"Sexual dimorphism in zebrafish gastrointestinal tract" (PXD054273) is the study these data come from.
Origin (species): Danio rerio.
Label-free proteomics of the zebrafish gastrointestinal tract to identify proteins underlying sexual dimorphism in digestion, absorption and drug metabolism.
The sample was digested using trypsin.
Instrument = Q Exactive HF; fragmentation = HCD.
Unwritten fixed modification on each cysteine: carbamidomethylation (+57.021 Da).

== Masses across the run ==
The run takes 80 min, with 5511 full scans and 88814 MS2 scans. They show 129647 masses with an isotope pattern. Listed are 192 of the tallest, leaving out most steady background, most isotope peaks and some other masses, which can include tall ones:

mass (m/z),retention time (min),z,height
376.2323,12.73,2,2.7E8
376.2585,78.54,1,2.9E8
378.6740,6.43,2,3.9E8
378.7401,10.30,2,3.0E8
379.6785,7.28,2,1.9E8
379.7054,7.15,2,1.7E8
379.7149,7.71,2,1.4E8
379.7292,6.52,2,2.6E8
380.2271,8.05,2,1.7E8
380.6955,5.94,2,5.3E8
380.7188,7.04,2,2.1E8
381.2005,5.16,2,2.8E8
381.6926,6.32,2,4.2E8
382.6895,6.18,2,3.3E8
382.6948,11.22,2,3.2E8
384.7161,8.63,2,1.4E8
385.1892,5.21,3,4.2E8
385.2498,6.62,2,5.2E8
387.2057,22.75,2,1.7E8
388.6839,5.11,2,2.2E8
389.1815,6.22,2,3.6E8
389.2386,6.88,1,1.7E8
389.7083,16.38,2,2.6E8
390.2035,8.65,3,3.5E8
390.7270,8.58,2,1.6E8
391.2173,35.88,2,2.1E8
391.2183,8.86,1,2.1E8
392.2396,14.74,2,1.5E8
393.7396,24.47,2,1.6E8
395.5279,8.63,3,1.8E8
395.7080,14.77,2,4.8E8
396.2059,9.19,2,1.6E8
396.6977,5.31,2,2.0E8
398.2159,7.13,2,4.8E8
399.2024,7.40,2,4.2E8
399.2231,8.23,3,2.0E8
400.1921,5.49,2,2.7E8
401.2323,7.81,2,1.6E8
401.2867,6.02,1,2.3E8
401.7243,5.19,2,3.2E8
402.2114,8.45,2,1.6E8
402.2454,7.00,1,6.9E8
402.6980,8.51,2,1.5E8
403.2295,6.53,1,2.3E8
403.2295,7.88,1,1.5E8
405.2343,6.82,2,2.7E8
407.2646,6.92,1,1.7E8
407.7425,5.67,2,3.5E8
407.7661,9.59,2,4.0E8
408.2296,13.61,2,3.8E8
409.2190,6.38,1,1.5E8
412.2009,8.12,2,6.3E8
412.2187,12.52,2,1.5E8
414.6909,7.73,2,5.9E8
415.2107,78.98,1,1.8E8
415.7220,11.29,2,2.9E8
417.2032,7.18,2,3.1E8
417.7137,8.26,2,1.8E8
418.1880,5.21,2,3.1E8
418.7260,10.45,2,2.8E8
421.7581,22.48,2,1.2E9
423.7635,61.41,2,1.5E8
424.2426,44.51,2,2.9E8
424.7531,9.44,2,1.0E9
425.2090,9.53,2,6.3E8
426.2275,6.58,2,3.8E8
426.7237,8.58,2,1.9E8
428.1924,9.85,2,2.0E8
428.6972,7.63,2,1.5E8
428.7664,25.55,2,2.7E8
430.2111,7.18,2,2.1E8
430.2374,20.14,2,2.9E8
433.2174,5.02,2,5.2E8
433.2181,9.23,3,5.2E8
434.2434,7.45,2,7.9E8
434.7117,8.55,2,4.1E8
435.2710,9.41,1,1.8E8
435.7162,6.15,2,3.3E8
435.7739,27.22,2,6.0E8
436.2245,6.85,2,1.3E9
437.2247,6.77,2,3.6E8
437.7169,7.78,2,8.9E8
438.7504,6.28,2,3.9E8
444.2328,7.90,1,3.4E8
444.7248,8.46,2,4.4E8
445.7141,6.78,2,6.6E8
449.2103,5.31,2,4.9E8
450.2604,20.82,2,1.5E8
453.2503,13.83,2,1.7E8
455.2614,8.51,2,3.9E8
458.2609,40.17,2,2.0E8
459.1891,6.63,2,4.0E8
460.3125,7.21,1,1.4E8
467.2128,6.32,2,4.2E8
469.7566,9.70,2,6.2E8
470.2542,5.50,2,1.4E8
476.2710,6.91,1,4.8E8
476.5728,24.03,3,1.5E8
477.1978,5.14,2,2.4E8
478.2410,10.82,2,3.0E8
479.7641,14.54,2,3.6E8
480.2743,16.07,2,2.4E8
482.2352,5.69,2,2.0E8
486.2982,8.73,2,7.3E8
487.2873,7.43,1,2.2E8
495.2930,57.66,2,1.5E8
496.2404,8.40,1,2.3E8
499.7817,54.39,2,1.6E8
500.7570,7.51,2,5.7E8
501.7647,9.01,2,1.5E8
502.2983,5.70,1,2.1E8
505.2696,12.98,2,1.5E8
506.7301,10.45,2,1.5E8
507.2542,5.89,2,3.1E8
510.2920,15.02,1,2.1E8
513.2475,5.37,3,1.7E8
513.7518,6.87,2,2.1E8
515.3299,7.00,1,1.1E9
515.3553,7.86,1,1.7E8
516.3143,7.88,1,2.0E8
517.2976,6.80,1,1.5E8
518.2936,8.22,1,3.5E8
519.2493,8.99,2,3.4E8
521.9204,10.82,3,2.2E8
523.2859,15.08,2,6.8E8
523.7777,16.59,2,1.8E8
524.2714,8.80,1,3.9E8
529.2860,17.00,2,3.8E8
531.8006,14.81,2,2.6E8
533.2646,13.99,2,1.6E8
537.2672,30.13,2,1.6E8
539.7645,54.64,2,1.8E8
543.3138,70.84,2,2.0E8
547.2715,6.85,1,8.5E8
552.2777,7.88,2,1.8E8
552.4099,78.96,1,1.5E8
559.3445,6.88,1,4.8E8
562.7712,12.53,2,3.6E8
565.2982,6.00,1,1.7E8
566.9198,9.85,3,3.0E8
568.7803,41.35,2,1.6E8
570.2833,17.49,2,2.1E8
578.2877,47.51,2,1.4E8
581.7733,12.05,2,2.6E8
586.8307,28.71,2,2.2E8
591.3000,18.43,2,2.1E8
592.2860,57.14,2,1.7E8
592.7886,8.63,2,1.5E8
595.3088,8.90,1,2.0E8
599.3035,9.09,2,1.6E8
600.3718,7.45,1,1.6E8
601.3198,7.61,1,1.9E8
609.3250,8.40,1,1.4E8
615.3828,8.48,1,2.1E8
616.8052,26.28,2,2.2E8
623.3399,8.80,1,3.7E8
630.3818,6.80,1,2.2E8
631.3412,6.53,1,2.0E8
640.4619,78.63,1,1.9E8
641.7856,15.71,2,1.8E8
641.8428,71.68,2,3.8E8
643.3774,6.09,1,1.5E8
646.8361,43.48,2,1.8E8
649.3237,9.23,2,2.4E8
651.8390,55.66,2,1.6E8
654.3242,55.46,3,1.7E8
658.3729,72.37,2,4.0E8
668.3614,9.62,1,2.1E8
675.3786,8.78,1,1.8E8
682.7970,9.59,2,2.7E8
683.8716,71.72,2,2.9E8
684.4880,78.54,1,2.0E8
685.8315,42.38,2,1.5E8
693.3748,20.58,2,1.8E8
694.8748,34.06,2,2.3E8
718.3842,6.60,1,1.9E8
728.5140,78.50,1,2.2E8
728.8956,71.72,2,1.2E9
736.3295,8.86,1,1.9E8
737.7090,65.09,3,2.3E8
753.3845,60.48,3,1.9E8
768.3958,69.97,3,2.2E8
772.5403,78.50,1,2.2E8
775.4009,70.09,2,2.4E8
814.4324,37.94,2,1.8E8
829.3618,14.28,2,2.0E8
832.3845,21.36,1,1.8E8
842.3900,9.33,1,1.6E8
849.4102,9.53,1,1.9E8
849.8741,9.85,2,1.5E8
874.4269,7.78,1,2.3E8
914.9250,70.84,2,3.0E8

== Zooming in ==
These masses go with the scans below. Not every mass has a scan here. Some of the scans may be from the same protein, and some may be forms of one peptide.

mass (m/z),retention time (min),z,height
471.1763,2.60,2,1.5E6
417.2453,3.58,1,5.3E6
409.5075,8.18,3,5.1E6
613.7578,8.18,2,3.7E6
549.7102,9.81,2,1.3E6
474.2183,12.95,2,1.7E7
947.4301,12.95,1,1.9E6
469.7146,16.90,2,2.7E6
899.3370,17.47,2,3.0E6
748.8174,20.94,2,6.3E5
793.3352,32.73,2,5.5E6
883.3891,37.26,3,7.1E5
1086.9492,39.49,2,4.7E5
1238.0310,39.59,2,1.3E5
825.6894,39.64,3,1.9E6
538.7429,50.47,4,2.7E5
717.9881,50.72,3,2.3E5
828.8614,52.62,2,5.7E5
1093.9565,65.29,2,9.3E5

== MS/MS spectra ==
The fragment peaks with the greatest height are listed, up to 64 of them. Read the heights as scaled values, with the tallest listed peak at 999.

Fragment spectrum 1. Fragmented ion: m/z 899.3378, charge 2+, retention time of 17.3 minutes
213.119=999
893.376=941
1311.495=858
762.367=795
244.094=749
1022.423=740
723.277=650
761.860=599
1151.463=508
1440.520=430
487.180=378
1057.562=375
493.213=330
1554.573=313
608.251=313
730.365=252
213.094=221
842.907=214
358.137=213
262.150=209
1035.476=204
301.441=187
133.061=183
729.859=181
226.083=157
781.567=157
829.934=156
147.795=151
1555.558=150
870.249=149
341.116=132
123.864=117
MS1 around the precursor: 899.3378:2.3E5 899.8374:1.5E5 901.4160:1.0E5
Candidates, best first:
1. DQNECEEGLDDCASR - almost certain
Source protein: Fibrillin-1 (fbn1, A0AC58HW06)
Peaks accounted for: b2-H2O 226.083, b2 244.094, y2 262.150, b3 358.137, b4 487.180, y4 493.213, y5 608.251, y6 723.277, y8 893.376, y9 1022.423, y10 1151.463, y11 1311.495, y12 1440.520, y13 1554.573

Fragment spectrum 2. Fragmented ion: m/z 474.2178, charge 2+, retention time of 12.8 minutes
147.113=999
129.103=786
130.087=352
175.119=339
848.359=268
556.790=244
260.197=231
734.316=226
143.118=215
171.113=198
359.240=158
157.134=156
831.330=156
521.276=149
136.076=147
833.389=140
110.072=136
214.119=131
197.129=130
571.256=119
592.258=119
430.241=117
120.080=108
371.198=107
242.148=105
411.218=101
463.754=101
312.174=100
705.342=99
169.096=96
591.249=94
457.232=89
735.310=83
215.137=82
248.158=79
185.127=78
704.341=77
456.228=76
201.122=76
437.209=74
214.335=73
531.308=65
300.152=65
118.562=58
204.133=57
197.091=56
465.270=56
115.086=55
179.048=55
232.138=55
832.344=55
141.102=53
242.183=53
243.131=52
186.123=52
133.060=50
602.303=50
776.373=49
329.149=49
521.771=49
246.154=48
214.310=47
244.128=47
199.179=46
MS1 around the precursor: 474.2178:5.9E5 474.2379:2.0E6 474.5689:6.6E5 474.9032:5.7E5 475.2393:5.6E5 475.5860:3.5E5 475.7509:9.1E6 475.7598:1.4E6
Candidates, best first:
1. VNYCYTK - almost certain
Source protein: Fibrillin-1 (fbn1, A0AC58HW06)
Peaks accounted for: y1-H2O 129.103, y1-NH3 130.087, immonium Y 136.076, y1 147.113, a2 186.123, b2-NH3 197.091, b2 214.119, y2 248.158, y3 411.218, y4 571.256, y5 734.316, y6-NH3 831.330, y6 848.359

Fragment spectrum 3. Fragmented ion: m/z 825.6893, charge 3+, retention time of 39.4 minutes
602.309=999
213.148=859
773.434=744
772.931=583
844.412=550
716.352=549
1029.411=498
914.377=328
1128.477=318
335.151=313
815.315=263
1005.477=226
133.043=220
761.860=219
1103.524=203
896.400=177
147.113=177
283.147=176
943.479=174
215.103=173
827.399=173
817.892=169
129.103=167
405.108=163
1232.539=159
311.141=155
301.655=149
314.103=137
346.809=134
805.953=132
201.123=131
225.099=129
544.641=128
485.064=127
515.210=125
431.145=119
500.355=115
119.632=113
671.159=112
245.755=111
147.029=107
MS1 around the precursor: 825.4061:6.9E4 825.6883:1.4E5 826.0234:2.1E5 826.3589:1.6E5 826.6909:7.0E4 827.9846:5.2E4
Candidates, best first:
1. SHSTDDTAVDVDECVQNPGICR - almost certain
Source protein: Fibrillin-1 (fbn1, A0AC58HW06)
Peaks accounted for: immonium C(cam) 133.043, internal-VD 215.103, b2 225.099, y5(2+) 301.655, y2 335.151, internal-DEC 405.108, b10(2+) 515.210, y5 602.309, y6 716.352, b8 815.315, y7 844.412, b9 914.377, y8 943.479, b10 1029.411, y9 1103.524, b11 1128.477, y10 1232.539

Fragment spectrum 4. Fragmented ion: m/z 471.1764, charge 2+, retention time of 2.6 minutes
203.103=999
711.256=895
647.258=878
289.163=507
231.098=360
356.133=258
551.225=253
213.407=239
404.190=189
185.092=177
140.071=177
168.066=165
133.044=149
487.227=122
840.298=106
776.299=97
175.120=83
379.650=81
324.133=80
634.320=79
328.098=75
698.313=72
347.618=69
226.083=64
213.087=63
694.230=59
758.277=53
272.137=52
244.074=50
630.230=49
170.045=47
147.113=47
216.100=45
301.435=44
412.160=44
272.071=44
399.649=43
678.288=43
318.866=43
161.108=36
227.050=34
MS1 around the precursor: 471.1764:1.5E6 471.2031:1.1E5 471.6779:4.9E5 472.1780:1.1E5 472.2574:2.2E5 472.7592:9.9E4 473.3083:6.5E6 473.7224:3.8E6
Candidates, best first:
1. TECM[Oxidation]DNR - almost certain
Source protein: Fibrillin-1 (fbn1, A0AC58HW06)
Peaks accounted for: immonium C(cam) 133.044, y1 175.120, a2 203.103, b2-H2O 213.087, b2 231.098, y2-NH3 272.137, y2 289.163, y5-CH4SO(2+) 324.133, y5-NH3(2+) 347.618, y5(2+) 356.133, y3 404.190, y4-CH4SO 487.227, y4 551.225, y5-CH4SO 647.258, y5-NH3 694.230, y5 711.256, y6-CH4SO 776.299, y6 840.298

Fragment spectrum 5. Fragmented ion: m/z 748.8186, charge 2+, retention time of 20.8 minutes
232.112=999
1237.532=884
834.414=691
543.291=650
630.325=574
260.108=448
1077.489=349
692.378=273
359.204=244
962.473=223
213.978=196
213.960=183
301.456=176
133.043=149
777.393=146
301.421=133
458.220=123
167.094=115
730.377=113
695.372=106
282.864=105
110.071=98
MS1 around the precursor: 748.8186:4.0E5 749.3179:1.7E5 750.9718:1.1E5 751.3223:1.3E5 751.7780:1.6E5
Candidates, best first:
1. CVCDQGFSPSPSR - almost certain
Source protein: Fibrillin-1 (fbn1, A0AC58HW06)
Peaks accounted for: a1 133.043, a2 232.112, b2 260.108, y3 359.204, y5 543.291, y6 630.325, y7 777.393, y8 834.414, y9 962.473, y11 1237.532

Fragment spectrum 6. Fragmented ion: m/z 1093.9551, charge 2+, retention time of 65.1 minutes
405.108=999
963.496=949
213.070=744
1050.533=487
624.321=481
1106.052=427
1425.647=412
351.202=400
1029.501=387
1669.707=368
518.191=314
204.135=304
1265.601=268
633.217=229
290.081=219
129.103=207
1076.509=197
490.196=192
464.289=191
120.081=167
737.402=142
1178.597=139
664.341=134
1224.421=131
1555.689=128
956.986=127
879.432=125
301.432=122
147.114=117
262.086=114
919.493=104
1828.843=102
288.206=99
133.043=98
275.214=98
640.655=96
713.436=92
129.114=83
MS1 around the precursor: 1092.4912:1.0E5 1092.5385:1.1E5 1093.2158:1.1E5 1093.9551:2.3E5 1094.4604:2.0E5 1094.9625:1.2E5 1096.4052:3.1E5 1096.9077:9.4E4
Candidates, best first:
1. CEDIDECSQSPEICIFGK - almost certain
Source protein: Fibrillin-1 (fbn1, A0AC58HW06)
Peaks accounted for: immonium F 120.081, y1-H2O 129.103, a1 133.043, y1 147.114, y2 204.135, a2 262.086, b2 290.081, y3 351.202, b3 405.108, y4 464.289, a4 490.196, b4 518.191, y5 624.321, b5 633.217, y6 737.402, y8 963.496, y9 1050.533, y10 1178.597, b10 1224.421, y11 1265.601, y12 1425.647, y14 1669.707

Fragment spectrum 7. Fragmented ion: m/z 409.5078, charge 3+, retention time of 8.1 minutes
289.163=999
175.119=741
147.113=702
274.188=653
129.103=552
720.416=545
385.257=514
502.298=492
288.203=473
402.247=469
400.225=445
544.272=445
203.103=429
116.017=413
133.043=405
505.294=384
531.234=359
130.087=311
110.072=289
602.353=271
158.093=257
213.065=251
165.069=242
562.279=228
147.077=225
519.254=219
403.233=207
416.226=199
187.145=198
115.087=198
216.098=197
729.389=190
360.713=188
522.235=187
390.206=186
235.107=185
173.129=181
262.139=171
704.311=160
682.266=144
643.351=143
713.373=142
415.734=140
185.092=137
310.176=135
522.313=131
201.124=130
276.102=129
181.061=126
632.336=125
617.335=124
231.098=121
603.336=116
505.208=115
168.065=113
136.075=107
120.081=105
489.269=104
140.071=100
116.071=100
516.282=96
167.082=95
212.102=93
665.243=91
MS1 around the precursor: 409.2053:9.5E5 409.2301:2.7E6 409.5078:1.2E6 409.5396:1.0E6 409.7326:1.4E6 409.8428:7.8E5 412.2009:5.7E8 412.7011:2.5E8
Candidates, best first:
1. KSECCCLGGR - almost certain
Source protein: Fibrillin-1 (fbn1, A0AC58HW06)
Peaks accounted for: immonium C(cam) 133.043, y1-NH3 158.093, y1 175.119, y3 289.163, y4 402.247, b4 505.208, y5 562.279, b5 665.243

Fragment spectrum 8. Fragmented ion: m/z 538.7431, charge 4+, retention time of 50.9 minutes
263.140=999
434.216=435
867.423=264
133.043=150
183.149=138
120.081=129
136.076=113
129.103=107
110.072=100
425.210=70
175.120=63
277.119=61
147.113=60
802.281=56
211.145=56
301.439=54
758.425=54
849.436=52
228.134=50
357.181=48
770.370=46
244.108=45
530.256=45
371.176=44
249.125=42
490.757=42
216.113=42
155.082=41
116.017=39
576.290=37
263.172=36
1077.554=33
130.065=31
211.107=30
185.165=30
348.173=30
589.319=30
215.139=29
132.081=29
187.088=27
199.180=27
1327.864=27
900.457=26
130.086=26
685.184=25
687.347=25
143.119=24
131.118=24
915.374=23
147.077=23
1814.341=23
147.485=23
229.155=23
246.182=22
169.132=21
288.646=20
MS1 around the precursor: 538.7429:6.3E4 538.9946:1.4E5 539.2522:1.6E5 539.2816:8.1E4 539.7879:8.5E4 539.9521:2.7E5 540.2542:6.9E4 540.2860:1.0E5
Candidates, best first:
1. GWGPDCELCPLPGHTHYR - almost certain
Source protein: Fibrillin-1 (fbn1, A0AC58HW06)
Peaks accounted for: immonium H 110.072, immonium C(cam) 133.043, immonium Y 136.076, y1 175.120, a2 216.113, b2 244.108, y4(2+) 288.646, y5-H2O(2+) 348.173, y5(2+) 357.181, internal-LCP 371.176, y7-H2O(2+) 425.210, y7(2+) 434.216, y8(2+) 490.757, y4 576.290, y6 770.370, b7 802.281, y7 867.423, b8 915.374, y9 1077.554

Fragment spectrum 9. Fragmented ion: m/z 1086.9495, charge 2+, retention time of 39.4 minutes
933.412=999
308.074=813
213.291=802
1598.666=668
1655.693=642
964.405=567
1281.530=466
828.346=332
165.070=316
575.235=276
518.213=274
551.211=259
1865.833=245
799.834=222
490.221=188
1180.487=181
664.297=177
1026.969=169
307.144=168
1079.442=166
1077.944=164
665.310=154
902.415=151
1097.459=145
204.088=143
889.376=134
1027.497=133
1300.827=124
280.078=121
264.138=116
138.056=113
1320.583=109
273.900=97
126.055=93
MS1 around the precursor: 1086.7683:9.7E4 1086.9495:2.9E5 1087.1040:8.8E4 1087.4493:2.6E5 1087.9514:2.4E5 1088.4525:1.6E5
Candidates, best first:
1. M[Oxidation]CPLGPGYTTDGQDIDECK - almost certain
Source protein: Fibrillin-1 (fbn1, A0AC58HW06)
Peaks accounted for: a2 280.078, y2 307.144, b2 308.074, b4 518.213, y4 551.211, b5 575.235, y5 664.297, b7-CH4SO 665.310, y14(2+) 799.834, y15(2+) 828.346, y7-H2O 889.376, y17(2+) 933.412, y8 964.405, precursor-H2O(2+) 1077.944, y9 1079.442, y10 1180.487, y11 1281.530, y14 1598.666, y15 1655.693, y17 1865.833

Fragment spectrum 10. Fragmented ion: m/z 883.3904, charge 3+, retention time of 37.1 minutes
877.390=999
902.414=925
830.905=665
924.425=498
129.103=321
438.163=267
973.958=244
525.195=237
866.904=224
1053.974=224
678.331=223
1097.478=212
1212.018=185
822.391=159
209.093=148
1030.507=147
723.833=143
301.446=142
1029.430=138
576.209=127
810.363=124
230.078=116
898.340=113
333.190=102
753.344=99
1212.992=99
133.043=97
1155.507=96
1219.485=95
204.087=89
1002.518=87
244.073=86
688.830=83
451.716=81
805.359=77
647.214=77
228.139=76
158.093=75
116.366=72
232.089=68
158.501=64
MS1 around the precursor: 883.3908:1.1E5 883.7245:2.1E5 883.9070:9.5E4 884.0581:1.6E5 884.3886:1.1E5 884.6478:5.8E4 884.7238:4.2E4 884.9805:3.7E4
Candidates, best first:
1. QPGGDSCVDLNECSVKPGICENGR - almost certain
Source protein: Fibrillin-1 (fbn1, A0AC58HW06)
Peaks accounted for: immonium C(cam) 133.043, y1-NH3 158.093, b2-NH3 209.093, internal-GGD 230.078, b5-NH3 438.163, y8(2+) 451.716, b6-NH3 525.195, y12(2+) 688.830, y13(2+) 753.344, y7 805.359, y14(2+) 810.363, y15(2+) 866.904, precursor-H2O(3+) 877.390, b9-H2O 898.340, y8 902.414, y16(2+) 924.425, y17(2+) 973.958, b10 1029.430, y9 1030.507, y18(2+) 1053.974, y19(2+) 1097.478, y22(2+) 1212.018

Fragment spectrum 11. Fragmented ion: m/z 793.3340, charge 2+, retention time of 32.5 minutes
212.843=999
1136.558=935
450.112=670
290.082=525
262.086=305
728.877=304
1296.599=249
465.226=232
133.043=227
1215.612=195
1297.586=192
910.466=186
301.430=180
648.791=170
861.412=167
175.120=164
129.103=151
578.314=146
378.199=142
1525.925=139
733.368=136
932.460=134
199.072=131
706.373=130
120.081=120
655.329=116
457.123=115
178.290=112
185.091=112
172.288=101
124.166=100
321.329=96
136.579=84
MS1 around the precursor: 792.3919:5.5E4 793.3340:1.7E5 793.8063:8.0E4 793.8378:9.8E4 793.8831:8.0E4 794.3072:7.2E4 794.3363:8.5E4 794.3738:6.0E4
Candidates, best first:
1. CECPEGFQLSSSGK - almost certain
Source protein: Fibrillin-1 (fbn1, A0AC58HW06)
Peaks accounted for: immonium F 120.081, y1-H2O 129.103, a1 133.043, a2 262.086, b2 290.082, y4 378.199, b3 450.112, y5 465.226, y6 578.314, y12(2+) 648.791, y7 706.373, y9 910.466, y11 1136.558, y12 1296.599

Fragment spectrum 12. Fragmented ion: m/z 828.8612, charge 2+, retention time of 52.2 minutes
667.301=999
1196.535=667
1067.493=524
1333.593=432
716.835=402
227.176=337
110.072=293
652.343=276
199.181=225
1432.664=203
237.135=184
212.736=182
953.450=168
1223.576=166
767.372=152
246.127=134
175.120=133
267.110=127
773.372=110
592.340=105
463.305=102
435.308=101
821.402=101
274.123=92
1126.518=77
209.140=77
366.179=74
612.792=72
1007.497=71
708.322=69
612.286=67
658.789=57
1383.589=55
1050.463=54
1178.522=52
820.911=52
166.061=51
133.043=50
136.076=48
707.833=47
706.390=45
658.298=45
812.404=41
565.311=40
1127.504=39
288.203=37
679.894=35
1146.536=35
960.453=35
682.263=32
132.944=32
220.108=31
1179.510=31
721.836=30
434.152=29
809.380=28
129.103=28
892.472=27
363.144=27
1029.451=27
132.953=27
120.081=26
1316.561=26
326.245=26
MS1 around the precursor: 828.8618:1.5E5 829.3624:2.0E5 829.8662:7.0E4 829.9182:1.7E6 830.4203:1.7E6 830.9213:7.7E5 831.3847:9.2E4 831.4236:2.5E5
Candidates, best first:
1. CICPPGYYLQDDR - highly likely
Source protein: Fibrillin-1 (fbn1, A0AC58HW06)
Peaks accounted for: a1 133.043, immonium Y 136.076, y1 175.120, a2 246.127, b2 274.123, b3 434.152, y10(2+) 612.286, y10(2+) M+1 612.792, y6 809.380, y8 1029.451, y9 1126.518, y10 1223.576, y11 1383.589

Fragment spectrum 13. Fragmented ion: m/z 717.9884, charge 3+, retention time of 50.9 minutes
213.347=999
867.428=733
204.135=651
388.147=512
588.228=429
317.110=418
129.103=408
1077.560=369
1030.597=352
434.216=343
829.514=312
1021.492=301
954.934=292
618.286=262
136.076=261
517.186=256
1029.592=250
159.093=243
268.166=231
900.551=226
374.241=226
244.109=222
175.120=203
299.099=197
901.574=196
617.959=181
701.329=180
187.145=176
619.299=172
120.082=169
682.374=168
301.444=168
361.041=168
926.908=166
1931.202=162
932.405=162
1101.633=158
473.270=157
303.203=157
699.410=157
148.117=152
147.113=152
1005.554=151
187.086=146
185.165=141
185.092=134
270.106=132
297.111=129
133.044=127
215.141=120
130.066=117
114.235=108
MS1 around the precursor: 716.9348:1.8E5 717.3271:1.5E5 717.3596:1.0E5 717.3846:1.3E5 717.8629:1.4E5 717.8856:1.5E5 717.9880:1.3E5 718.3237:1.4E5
Same neutral mass as scan 8, in a different charge state and at about the same time. Shared peaks include that scan's b2, y1, y7, y7(2+) and y9.
Candidates, best first:
1. GWGPDCELCPLPGHTHYR - highly likely
Source protein: Fibrillin-1 (fbn1, A0AC58HW06)
Peaks accounted for: immonium C(cam) 133.044, immonium Y 136.076, immonium W 159.093, y1 175.120, b2 244.109, internal-LPG 268.166, y7(2+) 434.216, y10(2+) 619.299, y7 867.428, y16(2+) 954.934, y9 1077.560

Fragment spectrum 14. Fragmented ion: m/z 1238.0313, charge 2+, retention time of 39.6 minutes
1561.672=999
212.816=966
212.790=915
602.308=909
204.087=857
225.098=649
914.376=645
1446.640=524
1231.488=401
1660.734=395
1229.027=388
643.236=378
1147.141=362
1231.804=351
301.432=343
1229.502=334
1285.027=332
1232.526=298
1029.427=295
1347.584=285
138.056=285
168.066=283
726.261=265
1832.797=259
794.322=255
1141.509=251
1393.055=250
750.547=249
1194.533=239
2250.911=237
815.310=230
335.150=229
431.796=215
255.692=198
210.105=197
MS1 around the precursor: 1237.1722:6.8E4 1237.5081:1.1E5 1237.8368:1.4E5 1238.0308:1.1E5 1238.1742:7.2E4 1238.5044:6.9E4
The same neutral mass as scan 3, at another charge and at about the same time. The peaks in common include scan 3's b2, b8, b9, b10, y2 and y5.
Candidates, best first:
1. SHSTDDTAVDVDECVQNPGICR - highly likely
Source protein: Fibrillin-1 (fbn1, A0AC58HW06)
Peaks accounted for: b2 225.098, y2 335.150, y5 602.308, b6 643.236, b7-H2O 726.261, b8 815.310, b9 914.376, b10 1029.427, y21(2+) 1194.533, precursor-H2O(2+) 1229.027, precursor-NH3(2+) 1229.502, y11 1347.584, y12 1446.640, y13 1561.672, y14 1660.734, y16 1832.797

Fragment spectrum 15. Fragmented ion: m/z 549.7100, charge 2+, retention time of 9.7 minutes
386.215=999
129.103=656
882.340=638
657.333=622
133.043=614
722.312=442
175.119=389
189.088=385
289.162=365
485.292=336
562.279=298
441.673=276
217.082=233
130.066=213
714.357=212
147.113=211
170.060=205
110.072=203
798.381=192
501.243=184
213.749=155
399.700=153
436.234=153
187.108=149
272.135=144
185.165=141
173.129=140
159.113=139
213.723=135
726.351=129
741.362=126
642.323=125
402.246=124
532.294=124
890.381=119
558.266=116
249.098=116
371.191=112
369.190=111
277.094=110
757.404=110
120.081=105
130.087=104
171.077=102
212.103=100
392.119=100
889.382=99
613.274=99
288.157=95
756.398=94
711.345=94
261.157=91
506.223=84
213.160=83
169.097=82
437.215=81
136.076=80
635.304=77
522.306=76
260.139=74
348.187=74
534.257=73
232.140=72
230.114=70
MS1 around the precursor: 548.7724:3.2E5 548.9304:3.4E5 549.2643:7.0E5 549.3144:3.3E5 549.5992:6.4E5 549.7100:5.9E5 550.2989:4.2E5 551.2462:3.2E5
Relative to scan 7, this peptide measures about 128.10 Da lighter. Recurring here: that scan's y1, y3, y4 and y5.
Candidates, best first:
1. SECCCLGGR - almost certain
Source protein: Fibrillin-1 (fbn1, A0AC58HW06)
Peaks accounted for: immonium C(cam) 133.043, y1 175.119, a2 189.088, b2 217.082, y2 232.140, y3-NH3 272.135, y3 289.162, y4 402.246, y7(2+) 441.673, y5 562.279, y6 722.312, y7 882.340

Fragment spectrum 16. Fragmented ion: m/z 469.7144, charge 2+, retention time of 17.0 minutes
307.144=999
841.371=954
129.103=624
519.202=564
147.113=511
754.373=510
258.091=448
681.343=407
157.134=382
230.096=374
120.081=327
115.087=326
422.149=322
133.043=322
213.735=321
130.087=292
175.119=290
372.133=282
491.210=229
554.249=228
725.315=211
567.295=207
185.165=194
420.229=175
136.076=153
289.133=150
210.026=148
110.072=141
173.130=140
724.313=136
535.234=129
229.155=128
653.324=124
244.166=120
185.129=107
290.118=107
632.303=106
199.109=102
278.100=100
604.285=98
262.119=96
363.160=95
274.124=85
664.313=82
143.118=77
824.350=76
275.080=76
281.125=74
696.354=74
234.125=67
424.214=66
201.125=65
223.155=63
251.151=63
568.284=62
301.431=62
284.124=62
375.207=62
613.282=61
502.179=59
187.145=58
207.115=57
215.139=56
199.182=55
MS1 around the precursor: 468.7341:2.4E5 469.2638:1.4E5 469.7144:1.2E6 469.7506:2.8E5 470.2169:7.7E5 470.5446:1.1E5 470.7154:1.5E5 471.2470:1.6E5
Candidates, best first:
1. PCNFICK - more likely than not
2. PCNFLCK - less likely
These differ only by I and L, which have the same mass.
Source protein: Fibrillin-1 (fbn1, A0AC58HW06)
Peaks accounted for, assuming the first: immonium F 120.081, y1-H2O 129.103, y1-NH3 130.087, immonium C(cam) 133.043, y1 147.113, a2 230.096, internal-NF-CO 234.125, b2 258.091, internal-NF 262.119, internal-IC 274.124, internal-CN 275.080, y2-H2O 289.133, y2-NH3 290.118, y2 307.144, b3 372.133, y3 420.229, internal-CNF 422.149, a4 491.210, b4-NH3 502.179, b4 519.202, internal-CNFI 535.234, y4 567.295, y5-NH3 664.313, y5 681.343, y6-NH3 824.350, y6 841.371

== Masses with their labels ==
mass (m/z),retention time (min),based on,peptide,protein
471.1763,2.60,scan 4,TECM[Oxidation]DNR,fbn1
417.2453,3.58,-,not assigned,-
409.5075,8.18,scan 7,KSECCCLGGR,fbn1
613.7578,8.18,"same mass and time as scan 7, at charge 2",KSECCCLGGR,fbn1
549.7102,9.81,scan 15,SECCCLGGR,fbn1
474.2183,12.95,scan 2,VNYCYTK,fbn1
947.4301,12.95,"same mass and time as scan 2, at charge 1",VNYCYTK,fbn1
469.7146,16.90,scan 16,PCNFICK (I or L uncertain),fbn1
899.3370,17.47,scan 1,DQNECEEGLDDCASR,fbn1
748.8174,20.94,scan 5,CVCDQGFSPSPSR,fbn1
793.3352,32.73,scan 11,CECPEGFQLSSSGK,fbn1
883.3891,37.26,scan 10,QPGGDSCVDLNECSVKPGICENGR,fbn1
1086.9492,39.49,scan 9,M[Oxidation]CPLGPGYTTDGQDIDECK,fbn1
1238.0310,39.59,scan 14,SHSTDDTAVDVDECVQNPGICR,fbn1
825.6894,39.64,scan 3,SHSTDDTAVDVDECVQNPGICR,fbn1
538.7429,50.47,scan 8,GWGPDCELCPLPGHTHYR,fbn1
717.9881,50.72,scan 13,GWGPDCELCPLPGHTHYR,fbn1
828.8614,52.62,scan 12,CICPPGYYLQDDR,fbn1
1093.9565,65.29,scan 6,CEDIDECSQSPEICIFGK,fbn1

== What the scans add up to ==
- Scans 1, 2, 3, 4, 5, 6, 7, 8, 9, 10, 11, 12, 13, 14, 15 and 16: 14 peptides of Fibrillin-1 (fbn1, A0AC58HW06). These scans cover residues 2036-2066, 2076-2089, 2096-2102, 2156-2177, 2288-2302, 2324-2347, 2357-2376, 2401-2428, 2430-2448 and 2495-2501 of its 2898 residues.